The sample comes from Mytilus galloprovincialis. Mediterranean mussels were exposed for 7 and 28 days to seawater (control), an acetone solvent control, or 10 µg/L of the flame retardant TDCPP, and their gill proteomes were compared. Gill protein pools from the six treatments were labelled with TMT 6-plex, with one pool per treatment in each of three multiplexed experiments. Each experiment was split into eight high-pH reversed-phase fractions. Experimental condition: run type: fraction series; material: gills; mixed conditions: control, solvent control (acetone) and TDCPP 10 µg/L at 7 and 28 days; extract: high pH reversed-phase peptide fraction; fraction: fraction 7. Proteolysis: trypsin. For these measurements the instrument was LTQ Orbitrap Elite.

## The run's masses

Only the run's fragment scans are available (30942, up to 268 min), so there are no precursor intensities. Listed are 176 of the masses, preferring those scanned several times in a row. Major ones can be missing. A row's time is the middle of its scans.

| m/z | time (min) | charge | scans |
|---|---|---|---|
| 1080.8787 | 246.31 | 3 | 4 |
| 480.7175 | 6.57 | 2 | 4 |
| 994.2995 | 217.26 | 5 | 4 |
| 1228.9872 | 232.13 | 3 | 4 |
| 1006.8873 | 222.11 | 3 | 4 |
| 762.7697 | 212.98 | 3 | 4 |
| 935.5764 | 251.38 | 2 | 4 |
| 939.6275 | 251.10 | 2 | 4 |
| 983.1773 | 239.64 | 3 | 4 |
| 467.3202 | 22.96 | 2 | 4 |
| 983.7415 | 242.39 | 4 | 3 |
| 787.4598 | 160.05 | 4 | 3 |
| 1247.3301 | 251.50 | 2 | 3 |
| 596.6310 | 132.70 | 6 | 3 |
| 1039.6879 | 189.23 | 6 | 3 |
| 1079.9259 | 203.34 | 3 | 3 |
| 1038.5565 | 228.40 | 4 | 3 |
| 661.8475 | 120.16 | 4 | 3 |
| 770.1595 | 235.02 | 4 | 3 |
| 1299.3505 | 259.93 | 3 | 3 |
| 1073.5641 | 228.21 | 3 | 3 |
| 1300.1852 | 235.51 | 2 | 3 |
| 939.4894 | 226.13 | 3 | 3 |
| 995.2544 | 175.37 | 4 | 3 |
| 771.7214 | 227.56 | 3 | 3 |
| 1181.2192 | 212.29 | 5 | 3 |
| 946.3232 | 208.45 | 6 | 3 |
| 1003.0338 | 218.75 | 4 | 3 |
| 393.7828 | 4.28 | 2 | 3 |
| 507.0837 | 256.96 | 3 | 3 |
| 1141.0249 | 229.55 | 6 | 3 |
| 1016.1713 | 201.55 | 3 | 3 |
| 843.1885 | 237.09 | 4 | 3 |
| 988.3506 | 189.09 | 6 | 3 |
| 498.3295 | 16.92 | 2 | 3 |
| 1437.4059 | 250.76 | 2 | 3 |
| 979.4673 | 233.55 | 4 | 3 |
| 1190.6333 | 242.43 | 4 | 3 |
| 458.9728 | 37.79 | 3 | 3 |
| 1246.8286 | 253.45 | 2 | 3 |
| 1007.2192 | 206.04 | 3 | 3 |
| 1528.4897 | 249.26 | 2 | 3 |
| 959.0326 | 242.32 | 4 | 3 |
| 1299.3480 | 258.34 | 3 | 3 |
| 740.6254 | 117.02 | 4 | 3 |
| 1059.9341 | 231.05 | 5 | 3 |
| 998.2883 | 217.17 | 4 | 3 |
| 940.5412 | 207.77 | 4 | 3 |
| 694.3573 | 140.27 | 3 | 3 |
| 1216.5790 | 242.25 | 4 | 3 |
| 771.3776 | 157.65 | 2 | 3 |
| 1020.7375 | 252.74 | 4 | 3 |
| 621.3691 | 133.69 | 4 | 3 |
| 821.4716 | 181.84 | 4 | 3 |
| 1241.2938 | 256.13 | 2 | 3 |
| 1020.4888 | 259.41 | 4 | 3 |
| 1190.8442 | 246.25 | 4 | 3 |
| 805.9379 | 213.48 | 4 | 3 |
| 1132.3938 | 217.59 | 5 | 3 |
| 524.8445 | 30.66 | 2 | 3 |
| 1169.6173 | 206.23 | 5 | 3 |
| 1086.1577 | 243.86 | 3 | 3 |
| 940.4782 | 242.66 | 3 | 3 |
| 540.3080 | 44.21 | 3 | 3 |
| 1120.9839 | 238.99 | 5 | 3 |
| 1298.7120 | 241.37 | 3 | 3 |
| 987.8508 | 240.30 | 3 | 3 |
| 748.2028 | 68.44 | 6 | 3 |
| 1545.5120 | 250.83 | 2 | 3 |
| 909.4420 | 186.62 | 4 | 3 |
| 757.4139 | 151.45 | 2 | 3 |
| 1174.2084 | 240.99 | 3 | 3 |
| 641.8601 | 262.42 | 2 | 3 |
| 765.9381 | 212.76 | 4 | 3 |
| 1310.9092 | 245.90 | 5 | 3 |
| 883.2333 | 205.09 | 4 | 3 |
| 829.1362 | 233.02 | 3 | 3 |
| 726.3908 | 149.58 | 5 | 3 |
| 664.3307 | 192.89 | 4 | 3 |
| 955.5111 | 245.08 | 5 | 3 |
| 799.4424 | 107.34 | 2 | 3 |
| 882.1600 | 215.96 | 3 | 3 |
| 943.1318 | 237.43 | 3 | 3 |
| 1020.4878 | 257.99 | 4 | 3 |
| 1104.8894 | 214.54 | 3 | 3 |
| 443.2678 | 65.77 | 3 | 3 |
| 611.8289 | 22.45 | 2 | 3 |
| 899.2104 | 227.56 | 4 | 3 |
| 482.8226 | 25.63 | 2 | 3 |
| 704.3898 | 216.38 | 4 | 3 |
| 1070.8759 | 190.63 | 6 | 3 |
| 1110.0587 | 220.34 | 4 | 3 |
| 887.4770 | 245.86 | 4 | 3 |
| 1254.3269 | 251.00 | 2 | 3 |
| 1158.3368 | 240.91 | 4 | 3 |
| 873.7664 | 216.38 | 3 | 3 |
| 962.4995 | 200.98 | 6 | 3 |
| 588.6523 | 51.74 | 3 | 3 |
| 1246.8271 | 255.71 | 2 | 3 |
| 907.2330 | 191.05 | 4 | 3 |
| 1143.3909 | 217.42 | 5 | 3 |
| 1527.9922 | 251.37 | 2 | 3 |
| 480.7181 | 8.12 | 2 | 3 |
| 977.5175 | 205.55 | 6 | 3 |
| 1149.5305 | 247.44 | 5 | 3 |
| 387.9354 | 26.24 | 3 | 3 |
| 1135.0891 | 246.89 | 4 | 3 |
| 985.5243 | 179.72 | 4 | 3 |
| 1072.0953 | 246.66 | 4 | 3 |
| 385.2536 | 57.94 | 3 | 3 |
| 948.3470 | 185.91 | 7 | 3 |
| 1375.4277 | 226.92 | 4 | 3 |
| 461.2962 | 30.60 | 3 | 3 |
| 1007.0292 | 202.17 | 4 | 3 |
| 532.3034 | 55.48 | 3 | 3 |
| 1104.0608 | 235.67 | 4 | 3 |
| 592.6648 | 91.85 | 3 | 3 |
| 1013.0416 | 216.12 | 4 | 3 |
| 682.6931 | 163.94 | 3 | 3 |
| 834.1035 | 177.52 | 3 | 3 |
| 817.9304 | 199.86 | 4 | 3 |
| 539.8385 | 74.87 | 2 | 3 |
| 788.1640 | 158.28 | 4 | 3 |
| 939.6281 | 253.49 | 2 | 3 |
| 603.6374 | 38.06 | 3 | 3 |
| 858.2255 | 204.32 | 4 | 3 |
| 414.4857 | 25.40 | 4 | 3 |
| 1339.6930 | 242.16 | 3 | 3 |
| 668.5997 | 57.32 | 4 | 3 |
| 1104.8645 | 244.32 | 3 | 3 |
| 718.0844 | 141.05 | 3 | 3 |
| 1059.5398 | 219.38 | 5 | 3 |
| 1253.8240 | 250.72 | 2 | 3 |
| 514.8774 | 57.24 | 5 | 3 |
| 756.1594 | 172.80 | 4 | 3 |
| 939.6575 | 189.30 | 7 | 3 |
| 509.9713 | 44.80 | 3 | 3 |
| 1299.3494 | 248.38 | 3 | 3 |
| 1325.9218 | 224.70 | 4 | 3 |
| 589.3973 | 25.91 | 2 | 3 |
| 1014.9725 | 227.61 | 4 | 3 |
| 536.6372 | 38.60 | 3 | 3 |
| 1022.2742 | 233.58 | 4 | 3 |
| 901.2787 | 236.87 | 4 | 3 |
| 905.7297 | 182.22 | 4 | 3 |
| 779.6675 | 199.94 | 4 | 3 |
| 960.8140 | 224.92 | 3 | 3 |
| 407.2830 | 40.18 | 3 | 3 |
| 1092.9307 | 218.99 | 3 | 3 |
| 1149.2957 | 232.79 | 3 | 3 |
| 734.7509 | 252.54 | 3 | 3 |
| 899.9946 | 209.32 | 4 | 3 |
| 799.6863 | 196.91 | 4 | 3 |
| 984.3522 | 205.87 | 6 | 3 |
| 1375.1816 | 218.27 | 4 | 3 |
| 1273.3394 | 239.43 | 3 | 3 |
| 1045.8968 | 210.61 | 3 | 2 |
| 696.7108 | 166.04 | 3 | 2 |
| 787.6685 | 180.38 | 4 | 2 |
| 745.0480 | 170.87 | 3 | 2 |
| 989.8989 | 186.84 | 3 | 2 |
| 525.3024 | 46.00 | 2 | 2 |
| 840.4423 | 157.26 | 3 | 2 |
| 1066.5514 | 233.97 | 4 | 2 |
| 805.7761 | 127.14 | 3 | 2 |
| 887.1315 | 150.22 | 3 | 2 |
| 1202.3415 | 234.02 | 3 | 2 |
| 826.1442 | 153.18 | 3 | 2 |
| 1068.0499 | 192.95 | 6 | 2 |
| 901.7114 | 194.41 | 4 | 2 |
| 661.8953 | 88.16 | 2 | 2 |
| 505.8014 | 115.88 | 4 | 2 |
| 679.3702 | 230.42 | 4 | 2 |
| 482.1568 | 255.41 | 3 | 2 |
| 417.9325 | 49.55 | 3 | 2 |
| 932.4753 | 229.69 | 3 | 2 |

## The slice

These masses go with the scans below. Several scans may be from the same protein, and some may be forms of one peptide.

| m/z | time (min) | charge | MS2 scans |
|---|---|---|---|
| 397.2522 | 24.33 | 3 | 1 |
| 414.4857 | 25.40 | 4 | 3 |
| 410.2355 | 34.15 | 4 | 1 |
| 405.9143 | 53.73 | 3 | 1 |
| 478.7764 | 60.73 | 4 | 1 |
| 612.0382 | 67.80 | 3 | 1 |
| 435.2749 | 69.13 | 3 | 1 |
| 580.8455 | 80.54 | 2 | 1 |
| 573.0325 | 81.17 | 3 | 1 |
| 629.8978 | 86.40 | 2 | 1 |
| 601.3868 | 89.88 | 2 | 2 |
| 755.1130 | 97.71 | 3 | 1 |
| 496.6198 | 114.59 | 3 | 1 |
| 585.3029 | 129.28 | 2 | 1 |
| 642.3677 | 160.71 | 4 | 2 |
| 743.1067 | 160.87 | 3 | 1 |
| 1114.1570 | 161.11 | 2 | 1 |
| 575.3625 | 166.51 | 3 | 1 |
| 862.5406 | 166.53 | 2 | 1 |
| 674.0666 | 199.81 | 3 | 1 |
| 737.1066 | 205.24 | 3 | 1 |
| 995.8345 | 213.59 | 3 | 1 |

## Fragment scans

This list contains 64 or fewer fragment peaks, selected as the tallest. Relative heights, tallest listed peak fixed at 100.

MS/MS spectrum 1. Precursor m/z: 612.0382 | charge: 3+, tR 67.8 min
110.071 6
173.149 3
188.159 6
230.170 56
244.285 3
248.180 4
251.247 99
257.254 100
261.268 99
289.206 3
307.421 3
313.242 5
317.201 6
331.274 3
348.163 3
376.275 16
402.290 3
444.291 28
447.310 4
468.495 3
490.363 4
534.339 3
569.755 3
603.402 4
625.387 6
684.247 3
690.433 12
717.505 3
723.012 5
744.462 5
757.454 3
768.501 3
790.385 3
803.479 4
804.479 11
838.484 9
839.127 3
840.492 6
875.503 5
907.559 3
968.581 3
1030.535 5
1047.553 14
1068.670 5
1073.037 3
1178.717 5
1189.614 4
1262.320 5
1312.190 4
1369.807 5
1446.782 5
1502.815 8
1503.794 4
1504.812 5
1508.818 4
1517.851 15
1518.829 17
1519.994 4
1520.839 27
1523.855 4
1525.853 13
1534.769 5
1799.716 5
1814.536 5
Peptide call: [TMT6plex]-SLK[TMT6plex]NENSNLK[TMT6plex] [0.90]
Fragment ions:
230.170 tag ion
376.275 y1
1047.553 y7
690.433 y4
804.479 y5
317.201 b1
1030.535 y7-NH3
603.402 y3
289.206 a1
402.290 a2

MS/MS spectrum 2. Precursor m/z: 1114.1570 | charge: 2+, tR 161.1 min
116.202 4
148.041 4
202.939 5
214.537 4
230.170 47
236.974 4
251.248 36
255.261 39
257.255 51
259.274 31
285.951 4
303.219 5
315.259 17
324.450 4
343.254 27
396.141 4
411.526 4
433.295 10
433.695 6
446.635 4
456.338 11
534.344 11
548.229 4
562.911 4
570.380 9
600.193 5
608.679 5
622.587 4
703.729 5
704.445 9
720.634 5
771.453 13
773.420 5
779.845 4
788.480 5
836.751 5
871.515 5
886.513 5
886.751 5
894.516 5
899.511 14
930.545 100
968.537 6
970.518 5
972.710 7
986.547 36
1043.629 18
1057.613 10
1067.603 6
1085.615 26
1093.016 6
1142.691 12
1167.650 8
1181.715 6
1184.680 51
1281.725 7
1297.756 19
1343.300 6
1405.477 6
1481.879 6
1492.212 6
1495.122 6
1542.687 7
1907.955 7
Peptide call: [TMT6plex]-ILNSNQSVVIPEGLTGK[TMT6plex] [0.99]
Fragment ions:
930.545 y7
1184.680 b9
230.170 tag ion
986.547 b7
343.254 b1
1085.615 b8
1297.756 b10
1043.629 y8
315.259 a1
899.511 b6
771.453 b5
1142.691 y9
534.344 y3
456.338 b2
433.295 y2
1057.613 a8
704.445 y5
570.380 b3
1167.650 b9-NH3
1067.603 b8-H2O
968.537 b7-H2O
871.515 a6

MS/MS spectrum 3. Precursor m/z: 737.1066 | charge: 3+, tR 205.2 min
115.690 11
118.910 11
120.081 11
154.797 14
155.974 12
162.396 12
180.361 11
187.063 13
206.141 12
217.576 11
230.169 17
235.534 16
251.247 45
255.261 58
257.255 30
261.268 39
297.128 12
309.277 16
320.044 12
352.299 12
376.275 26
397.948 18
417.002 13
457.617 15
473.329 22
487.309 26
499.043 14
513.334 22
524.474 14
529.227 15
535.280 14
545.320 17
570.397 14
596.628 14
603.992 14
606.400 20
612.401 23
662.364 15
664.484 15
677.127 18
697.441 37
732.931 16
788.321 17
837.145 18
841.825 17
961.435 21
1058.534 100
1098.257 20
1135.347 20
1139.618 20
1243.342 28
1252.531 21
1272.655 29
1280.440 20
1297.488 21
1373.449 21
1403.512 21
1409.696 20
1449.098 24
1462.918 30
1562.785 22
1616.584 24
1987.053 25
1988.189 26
Peptide call: [TMT6plex]-VASPIMDDITVLLVHK[TMT6plex] [0.90]
Fragment ions:
1058.534 b8
697.441 b5
1272.655 b10
376.275 y1
487.309 b3
612.401 y3
513.334 y2
230.169 tag ion

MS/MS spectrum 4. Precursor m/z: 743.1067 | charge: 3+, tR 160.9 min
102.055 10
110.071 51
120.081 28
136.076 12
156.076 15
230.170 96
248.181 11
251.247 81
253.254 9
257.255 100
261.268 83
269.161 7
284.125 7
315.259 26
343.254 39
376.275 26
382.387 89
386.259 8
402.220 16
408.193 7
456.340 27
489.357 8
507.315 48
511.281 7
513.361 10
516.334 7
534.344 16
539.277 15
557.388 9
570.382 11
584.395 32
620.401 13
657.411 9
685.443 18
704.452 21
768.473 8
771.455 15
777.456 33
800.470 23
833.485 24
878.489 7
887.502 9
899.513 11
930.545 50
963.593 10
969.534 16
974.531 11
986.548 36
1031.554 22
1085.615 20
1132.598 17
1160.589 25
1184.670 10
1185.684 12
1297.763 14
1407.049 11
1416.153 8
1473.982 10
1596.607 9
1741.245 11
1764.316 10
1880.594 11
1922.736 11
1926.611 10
The same neutral mass as scan 2, at another charge and at about the same time. Recurring here: scan 2's b6, b7, b8, b9, b10, y3, y5 and y7.
Peptide call: [TMT6plex]-ILNSNQSVVIPEGLTGK[TMT6plex] [0.99]
Fragment ions:
230.170 tag ion
930.545 y7
343.254 b1
986.548 b7
456.340 b2
376.275 y1
315.259 a1
833.485 y6
704.452 y5
1085.615 b8
534.344 y3
771.455 b5
1297.763 b10
1185.684 b9+i
899.513 b6
570.382 b3
102.055 imm(E)
1184.670 b9
657.411 b4
516.334 y3-H2O
284.125 int(PEG)

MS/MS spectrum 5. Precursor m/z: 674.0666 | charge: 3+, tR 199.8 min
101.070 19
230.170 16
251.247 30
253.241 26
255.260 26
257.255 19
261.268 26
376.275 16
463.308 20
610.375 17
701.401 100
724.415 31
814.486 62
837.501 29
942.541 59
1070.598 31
Peptide call: [TMT6plex]-LQTELQQIINFSK[TMT6plex] [0.99]
Fragment ions:
701.401 b4
814.486 b5
942.541 b6
1070.598 b7
724.415 y4
837.501 y5
463.308 y2
101.070 imm(Q)
610.375 y3
230.170 tag ion
376.275 y1

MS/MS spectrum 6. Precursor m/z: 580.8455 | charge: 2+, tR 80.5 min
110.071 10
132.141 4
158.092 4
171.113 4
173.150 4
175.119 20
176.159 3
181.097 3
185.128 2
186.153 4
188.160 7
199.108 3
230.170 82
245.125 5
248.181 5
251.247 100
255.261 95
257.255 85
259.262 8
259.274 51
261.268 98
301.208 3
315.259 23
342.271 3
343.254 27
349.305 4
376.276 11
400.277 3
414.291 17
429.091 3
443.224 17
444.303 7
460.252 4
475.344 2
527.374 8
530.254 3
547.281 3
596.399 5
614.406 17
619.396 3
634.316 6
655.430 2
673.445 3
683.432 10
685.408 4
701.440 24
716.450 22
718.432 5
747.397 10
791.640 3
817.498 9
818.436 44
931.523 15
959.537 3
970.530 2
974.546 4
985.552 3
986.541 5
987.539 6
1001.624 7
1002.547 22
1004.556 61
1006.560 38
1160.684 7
Peptide call: [TMT6plex]-IALSSPTSR [0.99]
Fragment ions:
230.170 tag ion
818.436 y8
343.254 b1
701.440 b5
315.259 a1
175.119 y1
414.291 b2
614.406 b4
443.224 y4-NH3
747.397 y7
683.432 b5-H2O
527.374 b3
1160.684 precursor
634.316 y6
596.399 b4-H2O
245.125 y2-NH3
460.252 y4
158.092 y1-NH3
673.445 a5
530.254 y5-NH3
547.281 y5

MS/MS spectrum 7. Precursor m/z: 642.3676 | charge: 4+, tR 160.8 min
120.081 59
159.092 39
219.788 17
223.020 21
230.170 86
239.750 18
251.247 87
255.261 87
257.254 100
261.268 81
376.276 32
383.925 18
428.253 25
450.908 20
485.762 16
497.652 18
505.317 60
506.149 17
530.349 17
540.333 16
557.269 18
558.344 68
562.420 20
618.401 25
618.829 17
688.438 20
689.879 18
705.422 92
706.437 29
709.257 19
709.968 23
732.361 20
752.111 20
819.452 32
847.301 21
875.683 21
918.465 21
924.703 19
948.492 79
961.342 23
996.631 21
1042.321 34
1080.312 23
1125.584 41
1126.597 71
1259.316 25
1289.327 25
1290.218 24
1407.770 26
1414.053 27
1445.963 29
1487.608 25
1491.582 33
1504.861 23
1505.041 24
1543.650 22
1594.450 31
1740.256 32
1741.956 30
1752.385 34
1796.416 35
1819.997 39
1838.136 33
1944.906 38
Peptide call: [TMT6plex]-VAGTFNEWK[TMT6plex]EQISLEK[TMT6plex] [0.90]
Fragment ions:
705.422 b5
230.170 tag ion
948.492 b7
558.344 b4
505.317 y2
120.081 imm(F)
159.092 imm(W)
819.452 b6
376.276 y1
618.401 y3
530.349 a4
540.333 y9^3

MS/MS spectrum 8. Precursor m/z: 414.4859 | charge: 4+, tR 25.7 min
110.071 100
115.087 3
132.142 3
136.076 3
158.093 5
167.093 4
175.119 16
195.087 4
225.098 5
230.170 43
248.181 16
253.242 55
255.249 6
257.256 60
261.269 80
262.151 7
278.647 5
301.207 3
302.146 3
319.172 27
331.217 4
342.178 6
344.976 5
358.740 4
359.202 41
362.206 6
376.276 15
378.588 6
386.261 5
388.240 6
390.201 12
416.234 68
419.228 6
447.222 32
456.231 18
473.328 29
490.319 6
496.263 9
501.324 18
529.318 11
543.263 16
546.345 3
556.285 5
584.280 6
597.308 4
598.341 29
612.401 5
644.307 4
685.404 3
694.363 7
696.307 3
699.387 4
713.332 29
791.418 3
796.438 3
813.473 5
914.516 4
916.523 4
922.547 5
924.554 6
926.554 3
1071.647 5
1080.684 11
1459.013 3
Peptide call: [TMT6plex]-EK[TMT6plex]M[Oxidation]PPTHPSR picked at isotope +1 [0.95]
Fragment ions:
110.071 imm(H)
230.170 tag ion
359.202 y3
175.119 y1
496.263 y4
694.363 y6
262.151 y2
342.178 y3-NH3
158.093 y1-NH3
597.308 y5
358.740 b2^2
331.217 a1
791.418 y7

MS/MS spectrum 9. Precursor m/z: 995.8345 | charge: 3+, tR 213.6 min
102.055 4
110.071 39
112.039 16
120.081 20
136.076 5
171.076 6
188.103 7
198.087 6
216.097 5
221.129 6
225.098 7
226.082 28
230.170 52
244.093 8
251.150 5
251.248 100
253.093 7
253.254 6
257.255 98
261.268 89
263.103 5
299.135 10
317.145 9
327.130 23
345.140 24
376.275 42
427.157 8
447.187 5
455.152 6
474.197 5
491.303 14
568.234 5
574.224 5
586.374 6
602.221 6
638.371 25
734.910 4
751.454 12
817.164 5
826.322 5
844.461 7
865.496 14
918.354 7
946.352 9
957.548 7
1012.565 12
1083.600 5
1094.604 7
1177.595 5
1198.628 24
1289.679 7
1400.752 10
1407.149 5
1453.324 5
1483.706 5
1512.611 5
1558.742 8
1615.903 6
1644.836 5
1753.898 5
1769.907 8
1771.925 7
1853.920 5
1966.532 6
Peptide call: [Acetyl]-SNTFSDDHIEELK[TMT6plex]DAFNLFDK[TMT6plex] [0.99]
Fragment ions:
230.170 tag ion
376.275 y1
110.071 imm(H)
226.082 b2-H2O
638.371 y3
345.140 b3
1198.628 y8
327.130 b3-H2O
120.081 imm(F)
865.496 y5
491.303 y2
1012.565 y6
751.454 y4
946.352 b8
317.145 a3
244.093 b2
918.354 a8
455.152 int(SDDH)
586.374 int(LK[TMT6plex]D)
216.097 a2
474.197 b4-H2O
1083.600 y7
102.055 a1

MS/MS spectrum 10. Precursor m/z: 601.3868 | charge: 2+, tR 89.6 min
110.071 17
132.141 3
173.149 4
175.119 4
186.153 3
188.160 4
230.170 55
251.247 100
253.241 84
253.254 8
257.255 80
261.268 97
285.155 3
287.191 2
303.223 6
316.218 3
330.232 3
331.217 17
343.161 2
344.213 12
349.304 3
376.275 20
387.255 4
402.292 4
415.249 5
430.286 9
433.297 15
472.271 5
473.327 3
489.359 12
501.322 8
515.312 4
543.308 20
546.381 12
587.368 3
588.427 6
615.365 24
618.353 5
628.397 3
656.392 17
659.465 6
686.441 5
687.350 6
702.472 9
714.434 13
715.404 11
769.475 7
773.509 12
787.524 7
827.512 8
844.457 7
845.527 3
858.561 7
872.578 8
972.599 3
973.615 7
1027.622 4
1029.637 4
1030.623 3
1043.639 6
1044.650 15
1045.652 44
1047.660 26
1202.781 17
Peptide call: [TMT6plex]-NAGAIIGK[TMT6plex] [0.98]
Fragment ions:
230.170 tag ion
376.275 y1
543.308 b4
656.392 b5
433.297 y2
344.213 b1
546.381 y3
769.475 b6
858.561 y7
787.524 y6
659.465 y4
472.271 b3
415.249 b2
515.312 a4
387.255 a2
316.218 a1
628.397 a5

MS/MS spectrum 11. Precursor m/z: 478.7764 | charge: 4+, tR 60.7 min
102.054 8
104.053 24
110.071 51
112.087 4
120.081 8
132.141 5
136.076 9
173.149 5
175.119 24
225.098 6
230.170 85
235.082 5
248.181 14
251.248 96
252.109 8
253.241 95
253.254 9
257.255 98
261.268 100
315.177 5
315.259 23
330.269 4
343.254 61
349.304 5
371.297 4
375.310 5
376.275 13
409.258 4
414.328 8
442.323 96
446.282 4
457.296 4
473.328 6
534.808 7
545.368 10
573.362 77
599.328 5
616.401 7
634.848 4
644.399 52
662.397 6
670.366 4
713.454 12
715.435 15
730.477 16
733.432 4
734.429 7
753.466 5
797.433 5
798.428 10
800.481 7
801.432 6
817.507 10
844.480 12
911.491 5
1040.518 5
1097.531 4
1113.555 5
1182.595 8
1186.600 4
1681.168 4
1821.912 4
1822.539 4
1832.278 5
Peptide call: [TMT6plex]-IVMAAENHSPTK[TMT6plex]R [0.99]
Fragment ions:
442.323 b2
230.170 tag ion
573.362 b3
343.254 b1
644.399 b4
110.071 imm(H)
104.053 imm(M)
175.119 y1
315.259 a1
730.477 y4
715.435 b5
713.454 y4-NH3
844.480 b6
817.507 y5
545.368 a3
414.328 a2
102.054 imm(E)
252.109 int(NH)
800.481 y5-NH3
616.401 y3-NH3
534.808 y7^2
225.098 int(HS)
599.328 y8^2
409.258 y5^2
112.087 imm(R-NH3)
670.366 y10^2
634.848 y9^2

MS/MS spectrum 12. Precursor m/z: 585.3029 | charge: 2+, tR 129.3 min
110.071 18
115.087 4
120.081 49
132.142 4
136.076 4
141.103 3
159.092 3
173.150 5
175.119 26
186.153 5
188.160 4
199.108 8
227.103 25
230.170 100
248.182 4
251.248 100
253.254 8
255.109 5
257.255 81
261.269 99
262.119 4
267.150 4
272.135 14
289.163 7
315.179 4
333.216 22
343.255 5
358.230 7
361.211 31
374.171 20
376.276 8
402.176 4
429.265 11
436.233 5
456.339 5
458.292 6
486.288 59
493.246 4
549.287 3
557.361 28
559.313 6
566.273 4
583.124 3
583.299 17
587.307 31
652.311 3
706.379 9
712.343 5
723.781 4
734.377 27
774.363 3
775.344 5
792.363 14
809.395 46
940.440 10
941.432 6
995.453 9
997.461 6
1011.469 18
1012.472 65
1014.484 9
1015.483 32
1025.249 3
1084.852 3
Peptide call: [TMT6plex]-MPEFFNR [0.99]
Fragment ions:
230.170 tag ion
120.081 imm(F)
809.395 y6
361.211 b1
587.307 b3
734.377 b4
175.119 y1
333.216 a1
374.171 int(PEF)
583.299 y4
272.135 y2-NH3
792.363 y6-NH3
706.379 a4
289.163 y2
559.313 a3
712.343 y5
436.233 y3
566.273 y4-NH3

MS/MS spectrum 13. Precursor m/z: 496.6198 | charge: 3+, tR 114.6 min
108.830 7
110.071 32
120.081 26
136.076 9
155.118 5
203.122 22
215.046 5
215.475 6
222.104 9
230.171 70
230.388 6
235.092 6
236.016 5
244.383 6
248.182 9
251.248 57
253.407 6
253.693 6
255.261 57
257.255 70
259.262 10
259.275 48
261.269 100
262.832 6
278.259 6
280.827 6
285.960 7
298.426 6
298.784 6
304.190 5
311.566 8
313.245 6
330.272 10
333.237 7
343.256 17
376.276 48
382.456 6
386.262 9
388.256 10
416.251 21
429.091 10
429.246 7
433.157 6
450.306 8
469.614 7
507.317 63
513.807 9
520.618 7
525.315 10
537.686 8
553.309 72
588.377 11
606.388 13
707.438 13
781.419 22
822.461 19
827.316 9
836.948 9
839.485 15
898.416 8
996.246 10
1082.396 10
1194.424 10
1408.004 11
Peptide call: [TMT6plex]-WHIDTVMK[TMT6plex] [0.99]
Fragment ions:
553.309 b2
230.171 tag ion
507.317 y2
376.276 y1
110.071 imm(H)
781.419 b4
416.251 b1
822.461 y5
606.388 y3
707.438 y4
588.377 y3-H2O
525.315 a2
388.256 a1

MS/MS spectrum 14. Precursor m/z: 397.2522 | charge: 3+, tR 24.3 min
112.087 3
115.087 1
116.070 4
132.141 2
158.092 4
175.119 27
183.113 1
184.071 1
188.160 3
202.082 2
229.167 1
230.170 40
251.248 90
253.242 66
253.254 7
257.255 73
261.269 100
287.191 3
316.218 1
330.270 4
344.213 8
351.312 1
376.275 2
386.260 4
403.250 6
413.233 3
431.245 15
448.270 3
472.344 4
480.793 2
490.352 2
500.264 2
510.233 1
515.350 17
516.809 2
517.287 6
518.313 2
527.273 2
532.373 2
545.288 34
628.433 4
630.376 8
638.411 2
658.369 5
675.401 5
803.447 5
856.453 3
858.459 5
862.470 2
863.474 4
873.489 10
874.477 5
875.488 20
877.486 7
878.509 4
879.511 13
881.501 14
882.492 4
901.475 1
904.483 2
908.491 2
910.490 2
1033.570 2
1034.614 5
Peptide call: [TMT6plex]-GGSNIK[TMT6plex]R [0.70] / [TMT6plex]-GGSNIRK[TMT6plex] [0.15]
More than one peptide fits the precursor and some of the fragments.
Fragment ions for the leading candidate:
230.170 tag ion
545.288 b4
175.119 y1
515.350 y2-NH3
431.245 b3
630.376 a5
344.213 b2
403.250 a3
658.369 b5
628.433 y3-NH3
158.092 y1-NH3
413.233 b3-H2O
287.191 b1
112.087 imm(R-NH3)
527.273 b4-H2O
532.373 y2
316.218 a2

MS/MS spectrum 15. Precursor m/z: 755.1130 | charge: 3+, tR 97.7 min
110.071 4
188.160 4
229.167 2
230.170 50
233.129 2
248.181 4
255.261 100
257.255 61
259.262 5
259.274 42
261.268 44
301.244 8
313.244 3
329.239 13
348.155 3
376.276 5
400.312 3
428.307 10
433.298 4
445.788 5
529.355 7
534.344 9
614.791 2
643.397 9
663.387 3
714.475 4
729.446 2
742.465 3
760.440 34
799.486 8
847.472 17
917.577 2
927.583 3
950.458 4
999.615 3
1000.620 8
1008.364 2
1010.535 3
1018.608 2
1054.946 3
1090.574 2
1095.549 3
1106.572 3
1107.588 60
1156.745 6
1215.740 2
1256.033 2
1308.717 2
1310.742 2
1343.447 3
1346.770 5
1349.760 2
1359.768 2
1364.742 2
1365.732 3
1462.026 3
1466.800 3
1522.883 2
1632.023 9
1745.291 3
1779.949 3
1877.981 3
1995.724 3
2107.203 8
Peptide call: [TMT6plex]-VVTNVGK[TMT6plex]PYSPETGK[TMT6plex] [0.99]
Fragment ions:
1107.588 y8
230.170 tag ion
760.440 y5
847.472 y6
329.239 b1
428.307 b2
534.344 y3
643.397 b4
301.244 a1
799.486 b6
529.355 b3
1156.745 b7
376.276 y1
433.298 y2
714.475 a5
400.312 a2
742.465 b5
1010.535 y7
663.387 y4
348.155 int(PYS)

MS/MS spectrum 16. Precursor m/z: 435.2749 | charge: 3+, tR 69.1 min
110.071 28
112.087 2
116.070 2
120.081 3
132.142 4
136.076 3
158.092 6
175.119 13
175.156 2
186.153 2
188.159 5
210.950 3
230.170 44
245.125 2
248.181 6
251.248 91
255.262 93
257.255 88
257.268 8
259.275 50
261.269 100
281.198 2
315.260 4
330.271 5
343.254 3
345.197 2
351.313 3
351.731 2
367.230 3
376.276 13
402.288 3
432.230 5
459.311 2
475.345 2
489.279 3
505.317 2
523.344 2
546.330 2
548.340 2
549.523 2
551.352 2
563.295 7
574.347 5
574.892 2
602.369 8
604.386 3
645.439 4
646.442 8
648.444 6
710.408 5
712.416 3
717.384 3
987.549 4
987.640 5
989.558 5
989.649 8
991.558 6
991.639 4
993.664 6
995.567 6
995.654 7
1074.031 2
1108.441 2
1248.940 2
Peptide call: [TMT6plex]-K[TMT6plex]DILNSR [0.75] / something else [0.25]
Fragment ions:
230.170 tag ion
175.119 y1
602.369 y5
158.092 y1-NH3
717.384 y6
489.279 y4
112.087 imm(R-NH3)
351.731 b2^2
245.125 y2-NH3

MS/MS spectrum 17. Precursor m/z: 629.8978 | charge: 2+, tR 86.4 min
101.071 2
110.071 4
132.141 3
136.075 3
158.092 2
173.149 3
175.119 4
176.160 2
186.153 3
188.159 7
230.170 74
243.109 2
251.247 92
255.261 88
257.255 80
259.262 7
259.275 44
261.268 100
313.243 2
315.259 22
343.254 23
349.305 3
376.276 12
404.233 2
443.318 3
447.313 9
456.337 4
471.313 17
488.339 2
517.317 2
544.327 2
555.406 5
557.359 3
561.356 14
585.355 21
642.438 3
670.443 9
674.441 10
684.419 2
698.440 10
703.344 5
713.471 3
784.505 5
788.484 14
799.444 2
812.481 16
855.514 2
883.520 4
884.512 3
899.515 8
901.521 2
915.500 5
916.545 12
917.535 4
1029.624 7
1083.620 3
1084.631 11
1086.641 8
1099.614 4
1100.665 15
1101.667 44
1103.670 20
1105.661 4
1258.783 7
Peptide call: [TMT6plex]-LQNLNAK[TMT6plex] [0.99]
Fragment ions:
230.170 tag ion
343.254 b1
315.259 a1
585.355 b3
471.313 b2
812.481 b5
561.356 y3
788.484 y5
376.276 y1
916.545 y6
698.440 b4
674.441 y4
670.443 a4
447.313 y2
899.515 y6-NH3
1258.783 precursor
883.520 b6
557.359 a3
443.318 a2
101.071 imm(Q)
544.327 y3-NH3

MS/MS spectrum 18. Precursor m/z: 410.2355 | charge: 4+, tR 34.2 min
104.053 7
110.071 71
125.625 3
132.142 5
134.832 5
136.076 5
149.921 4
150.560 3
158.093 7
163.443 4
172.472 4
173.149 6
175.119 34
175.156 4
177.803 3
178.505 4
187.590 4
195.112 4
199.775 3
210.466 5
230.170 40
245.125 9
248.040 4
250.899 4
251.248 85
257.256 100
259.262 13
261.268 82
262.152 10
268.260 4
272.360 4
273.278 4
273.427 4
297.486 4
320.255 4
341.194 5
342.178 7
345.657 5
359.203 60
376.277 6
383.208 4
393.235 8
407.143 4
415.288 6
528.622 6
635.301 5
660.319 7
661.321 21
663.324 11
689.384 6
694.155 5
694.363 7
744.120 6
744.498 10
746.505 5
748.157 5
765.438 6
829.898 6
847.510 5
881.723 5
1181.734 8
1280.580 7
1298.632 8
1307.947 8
Peptide call: [TMT6plex]-EK[TMT6plex]MPPTHPSR [0.99]
Fragment ions:
110.071 imm(H)
359.203 y3
230.170 tag ion
175.119 y1
262.152 y2
245.125 y2-NH3
158.093 y1-NH3
342.178 y3-NH3
694.363 y6
104.053 imm(M)
341.194 y3-H2O
847.510 b3
199.775 y5^3

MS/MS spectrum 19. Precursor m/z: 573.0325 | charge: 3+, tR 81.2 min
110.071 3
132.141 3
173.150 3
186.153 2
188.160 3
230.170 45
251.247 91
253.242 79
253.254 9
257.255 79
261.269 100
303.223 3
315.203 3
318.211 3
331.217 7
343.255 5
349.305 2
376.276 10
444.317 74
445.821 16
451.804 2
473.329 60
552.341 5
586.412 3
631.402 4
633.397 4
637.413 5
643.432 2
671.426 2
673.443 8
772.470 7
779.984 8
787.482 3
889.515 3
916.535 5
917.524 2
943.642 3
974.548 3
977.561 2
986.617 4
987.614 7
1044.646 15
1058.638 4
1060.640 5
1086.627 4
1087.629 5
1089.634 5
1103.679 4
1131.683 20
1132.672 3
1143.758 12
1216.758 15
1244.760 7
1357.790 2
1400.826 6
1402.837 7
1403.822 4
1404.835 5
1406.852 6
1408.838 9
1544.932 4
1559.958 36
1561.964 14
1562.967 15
Peptide call: [TMT6plex]-TLK[TMT6plex]ENSLPK[TMT6plex] [0.99]
Fragment ions:
473.329 y2
230.170 tag ion
1131.683 b6
1044.646 b5
1216.758 a7
376.276 y1
673.443 y4
1244.760 b7
331.217 b1
916.535 y6
1103.679 a6
586.412 y3
787.482 y5
303.223 a1

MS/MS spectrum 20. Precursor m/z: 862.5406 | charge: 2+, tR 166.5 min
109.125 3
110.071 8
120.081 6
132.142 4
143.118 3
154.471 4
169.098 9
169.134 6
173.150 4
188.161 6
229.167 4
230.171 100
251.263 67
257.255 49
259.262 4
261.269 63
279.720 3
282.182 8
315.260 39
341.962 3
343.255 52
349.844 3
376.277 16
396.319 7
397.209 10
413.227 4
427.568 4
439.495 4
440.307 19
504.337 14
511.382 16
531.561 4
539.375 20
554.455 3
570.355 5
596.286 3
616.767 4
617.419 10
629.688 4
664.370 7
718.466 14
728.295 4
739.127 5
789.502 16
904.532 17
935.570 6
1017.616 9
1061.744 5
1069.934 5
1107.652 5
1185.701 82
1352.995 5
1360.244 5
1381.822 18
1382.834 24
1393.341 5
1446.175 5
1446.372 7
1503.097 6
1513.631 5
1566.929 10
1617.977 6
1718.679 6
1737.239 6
Peptide call: [TMT6plex]-LPVPALDATLQK[TMT6plex] [0.99]
Fragment ions:
230.171 tag ion
1185.701 y9
343.255 b1
315.260 a1
1382.834 y11+i
539.375 b3
440.307 b2
1381.822 y11
904.532 y6
376.277 y1
789.502 y5
511.382 a3
504.337 y2
718.466 y4
617.419 y3
397.209 int(PALD)
1017.616 y7
169.098 int(PA)
282.182 int(PAL)
935.570 b7
1107.652 b9

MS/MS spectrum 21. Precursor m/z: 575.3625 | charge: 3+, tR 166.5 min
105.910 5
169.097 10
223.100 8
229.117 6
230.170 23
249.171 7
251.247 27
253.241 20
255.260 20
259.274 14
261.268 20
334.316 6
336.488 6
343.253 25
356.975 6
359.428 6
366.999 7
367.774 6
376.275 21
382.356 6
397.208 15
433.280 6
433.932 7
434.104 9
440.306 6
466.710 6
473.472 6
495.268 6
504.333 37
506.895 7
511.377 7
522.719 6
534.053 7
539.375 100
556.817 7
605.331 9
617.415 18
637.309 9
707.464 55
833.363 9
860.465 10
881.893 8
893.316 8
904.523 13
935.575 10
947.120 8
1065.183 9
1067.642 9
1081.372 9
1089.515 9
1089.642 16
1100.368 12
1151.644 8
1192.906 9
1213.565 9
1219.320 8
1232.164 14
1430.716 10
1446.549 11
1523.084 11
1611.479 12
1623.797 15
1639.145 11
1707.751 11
Same neutral mass as scan 20, in a different charge state and at about the same time. Recurring here: scan 20's b1, b2, b3, b7, y1, y2, y3 and y6.
Peptide call: [TMT6plex]-LPVPALDATLQK[TMT6plex] [0.99]
Fragment ions:
539.375 b3
707.464 b5
504.333 y2
343.253 b1
230.170 tag ion
376.275 y1
617.415 y3
1089.642 b9-H2O
397.208 int(PALD)
904.523 y6
935.575 b7
511.377 a3
440.306 b2

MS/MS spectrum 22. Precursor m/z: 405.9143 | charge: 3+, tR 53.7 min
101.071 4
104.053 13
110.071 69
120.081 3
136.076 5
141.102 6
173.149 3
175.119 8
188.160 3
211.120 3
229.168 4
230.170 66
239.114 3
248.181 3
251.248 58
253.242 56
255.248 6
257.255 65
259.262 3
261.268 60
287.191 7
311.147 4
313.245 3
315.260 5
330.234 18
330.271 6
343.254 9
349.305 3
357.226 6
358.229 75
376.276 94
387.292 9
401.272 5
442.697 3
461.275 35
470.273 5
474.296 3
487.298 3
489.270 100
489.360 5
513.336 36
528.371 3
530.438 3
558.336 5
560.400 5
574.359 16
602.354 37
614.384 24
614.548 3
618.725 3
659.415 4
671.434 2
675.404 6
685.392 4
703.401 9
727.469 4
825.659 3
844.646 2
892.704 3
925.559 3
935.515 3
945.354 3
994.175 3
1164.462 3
Peptide call: [TMT6plex]-GAMLTHK[TMT6plex] [0.99]
Fragment ions:
489.270 b3
376.276 y1
358.229 b2
110.071 imm(H)
230.170 tag ion
602.354 b4
513.336 y2
461.275 a3
614.384 y3
330.234 a2
574.359 a4
104.053 imm(M)
703.401 b5
287.191 b1
675.404 a5
685.392 b5-H2O
727.469 y4
211.120 int(TH-CO)
239.114 int(TH)

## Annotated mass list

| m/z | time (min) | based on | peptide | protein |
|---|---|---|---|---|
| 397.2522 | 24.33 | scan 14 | [TMT6plex]-GGSNIK[TMT6plex]R (uncertain) | Heterogeneous nuclear ribonucleoprotein K (A0A8B6C7D8), if the peptide is right |
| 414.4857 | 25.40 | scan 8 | [TMT6plex]-EK[TMT6plex]M[Oxidation]PPTHPSR picked at isotope +1 | 14-3-3 protein epsilon (A0A8B6CCD5) |
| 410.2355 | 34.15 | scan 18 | [TMT6plex]-EK[TMT6plex]MPPTHPSR | 14-3-3 protein epsilon (A0A8B6CCD5) |
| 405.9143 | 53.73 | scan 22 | [TMT6plex]-GAMLTHK[TMT6plex] | Long-chain-fatty-acid--CoA ligase (A0A8B6BMF4) |
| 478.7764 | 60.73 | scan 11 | [TMT6plex]-IVMAAENHSPTK[TMT6plex]R | AP-1 complex subunit gamma (A0A8B6BJ79) |
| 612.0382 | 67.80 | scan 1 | [TMT6plex]-SLK[TMT6plex]NENSNLK[TMT6plex] | Ribosome-binding protein 1 (A0A8B6CZE9) |
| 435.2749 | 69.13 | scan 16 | [TMT6plex]-K[TMT6plex]DILNSR (uncertain) | Vitellinogen open beta-sheet domain-containing protein (A0A8B6HL13), if the peptide is right |
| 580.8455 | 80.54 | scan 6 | [TMT6plex]-IALSSPTSR | Vitellinogen open beta-sheet domain-containing protein (A0A8B6HL13) |
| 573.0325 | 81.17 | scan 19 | [TMT6plex]-TLK[TMT6plex]ENSLPK[TMT6plex] | Prostaglandin-H2 D-isomerase / glutathione transferase (A0A8B6HD59) |
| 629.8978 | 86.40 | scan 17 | [TMT6plex]-LQNLNAK[TMT6plex] | very-long-chain enoyl-CoA reductase (A0A8B6GZ97) |
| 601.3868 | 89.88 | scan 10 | [TMT6plex]-NAGAIIGK[TMT6plex] | Heterogeneous nuclear ribonucleoprotein K (A0A8B6C7D8) |
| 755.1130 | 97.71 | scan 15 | [TMT6plex]-VVTNVGK[TMT6plex]PYSPETGK[TMT6plex] | C1q domain-containing protein (A0A8B6EX07) |
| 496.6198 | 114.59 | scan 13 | [TMT6plex]-WHIDTVMK[TMT6plex] | AP-1 complex subunit gamma (A0A8B6BJ79) |
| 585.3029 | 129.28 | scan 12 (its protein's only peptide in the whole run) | [TMT6plex]-MPEFFNR | Argininosuccinate synthase (A0A8B6HSX4) (rests on one peptide) |
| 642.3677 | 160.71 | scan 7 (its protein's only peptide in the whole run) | [TMT6plex]-VAGTFNEWK[TMT6plex]EQISLEK[TMT6plex] | 5'-AMP-activated protein kinase subunit beta-1 (A0A8B6BQ82) (rests on one peptide) |
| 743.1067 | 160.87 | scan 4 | [TMT6plex]-ILNSNQSVVIPEGLTGK[TMT6plex] | Large ribosomal subunit protein uL6 (A0A8B6D5A0) |
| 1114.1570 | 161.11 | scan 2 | [TMT6plex]-ILNSNQSVVIPEGLTGK[TMT6plex] | Large ribosomal subunit protein uL6 (A0A8B6D5A0) |
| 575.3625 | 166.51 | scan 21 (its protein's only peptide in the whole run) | [TMT6plex]-LPVPALDATLQK[TMT6plex] | Carnitine O-acetyltransferase (A0A8B6DJD2) (rests on one peptide) |
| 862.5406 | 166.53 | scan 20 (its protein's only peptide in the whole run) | [TMT6plex]-LPVPALDATLQK[TMT6plex] | Carnitine O-acetyltransferase (A0A8B6DJD2) (rests on one peptide) |
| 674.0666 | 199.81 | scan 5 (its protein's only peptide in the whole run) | [TMT6plex]-LQTELQQIINFSK[TMT6plex] | Dynein regulatory complex protein 10 (A0A8B6FYM7) (rests on one peptide) |
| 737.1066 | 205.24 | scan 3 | [TMT6plex]-VASPIMDDITVLLVHK[TMT6plex] | Vitellinogen open beta-sheet domain-containing protein (A0A8B6HL13) |
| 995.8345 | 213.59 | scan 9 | [Acetyl]-SNTFSDDHIEELK[TMT6plex]DAFNLFDK[TMT6plex] | EF-hand domain-containing protein (A0A8B6FTZ1) |

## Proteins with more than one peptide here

- Scans 3 and 6: 2 peptides of Vitellinogen open beta-sheet domain-containing protein (MGAL_10B011716, A0A8B6HL13). These scans cover residues 1078-1086 and 1488-1503 of its 3211 residues. Scan 16 may belong here too.
- Scans 11 and 13: 2 peptides of AP-1 complex subunit gamma (MGAL_10B047065, A0A8B6BJ79). These scans cover residues 413-433 of its 829 residues.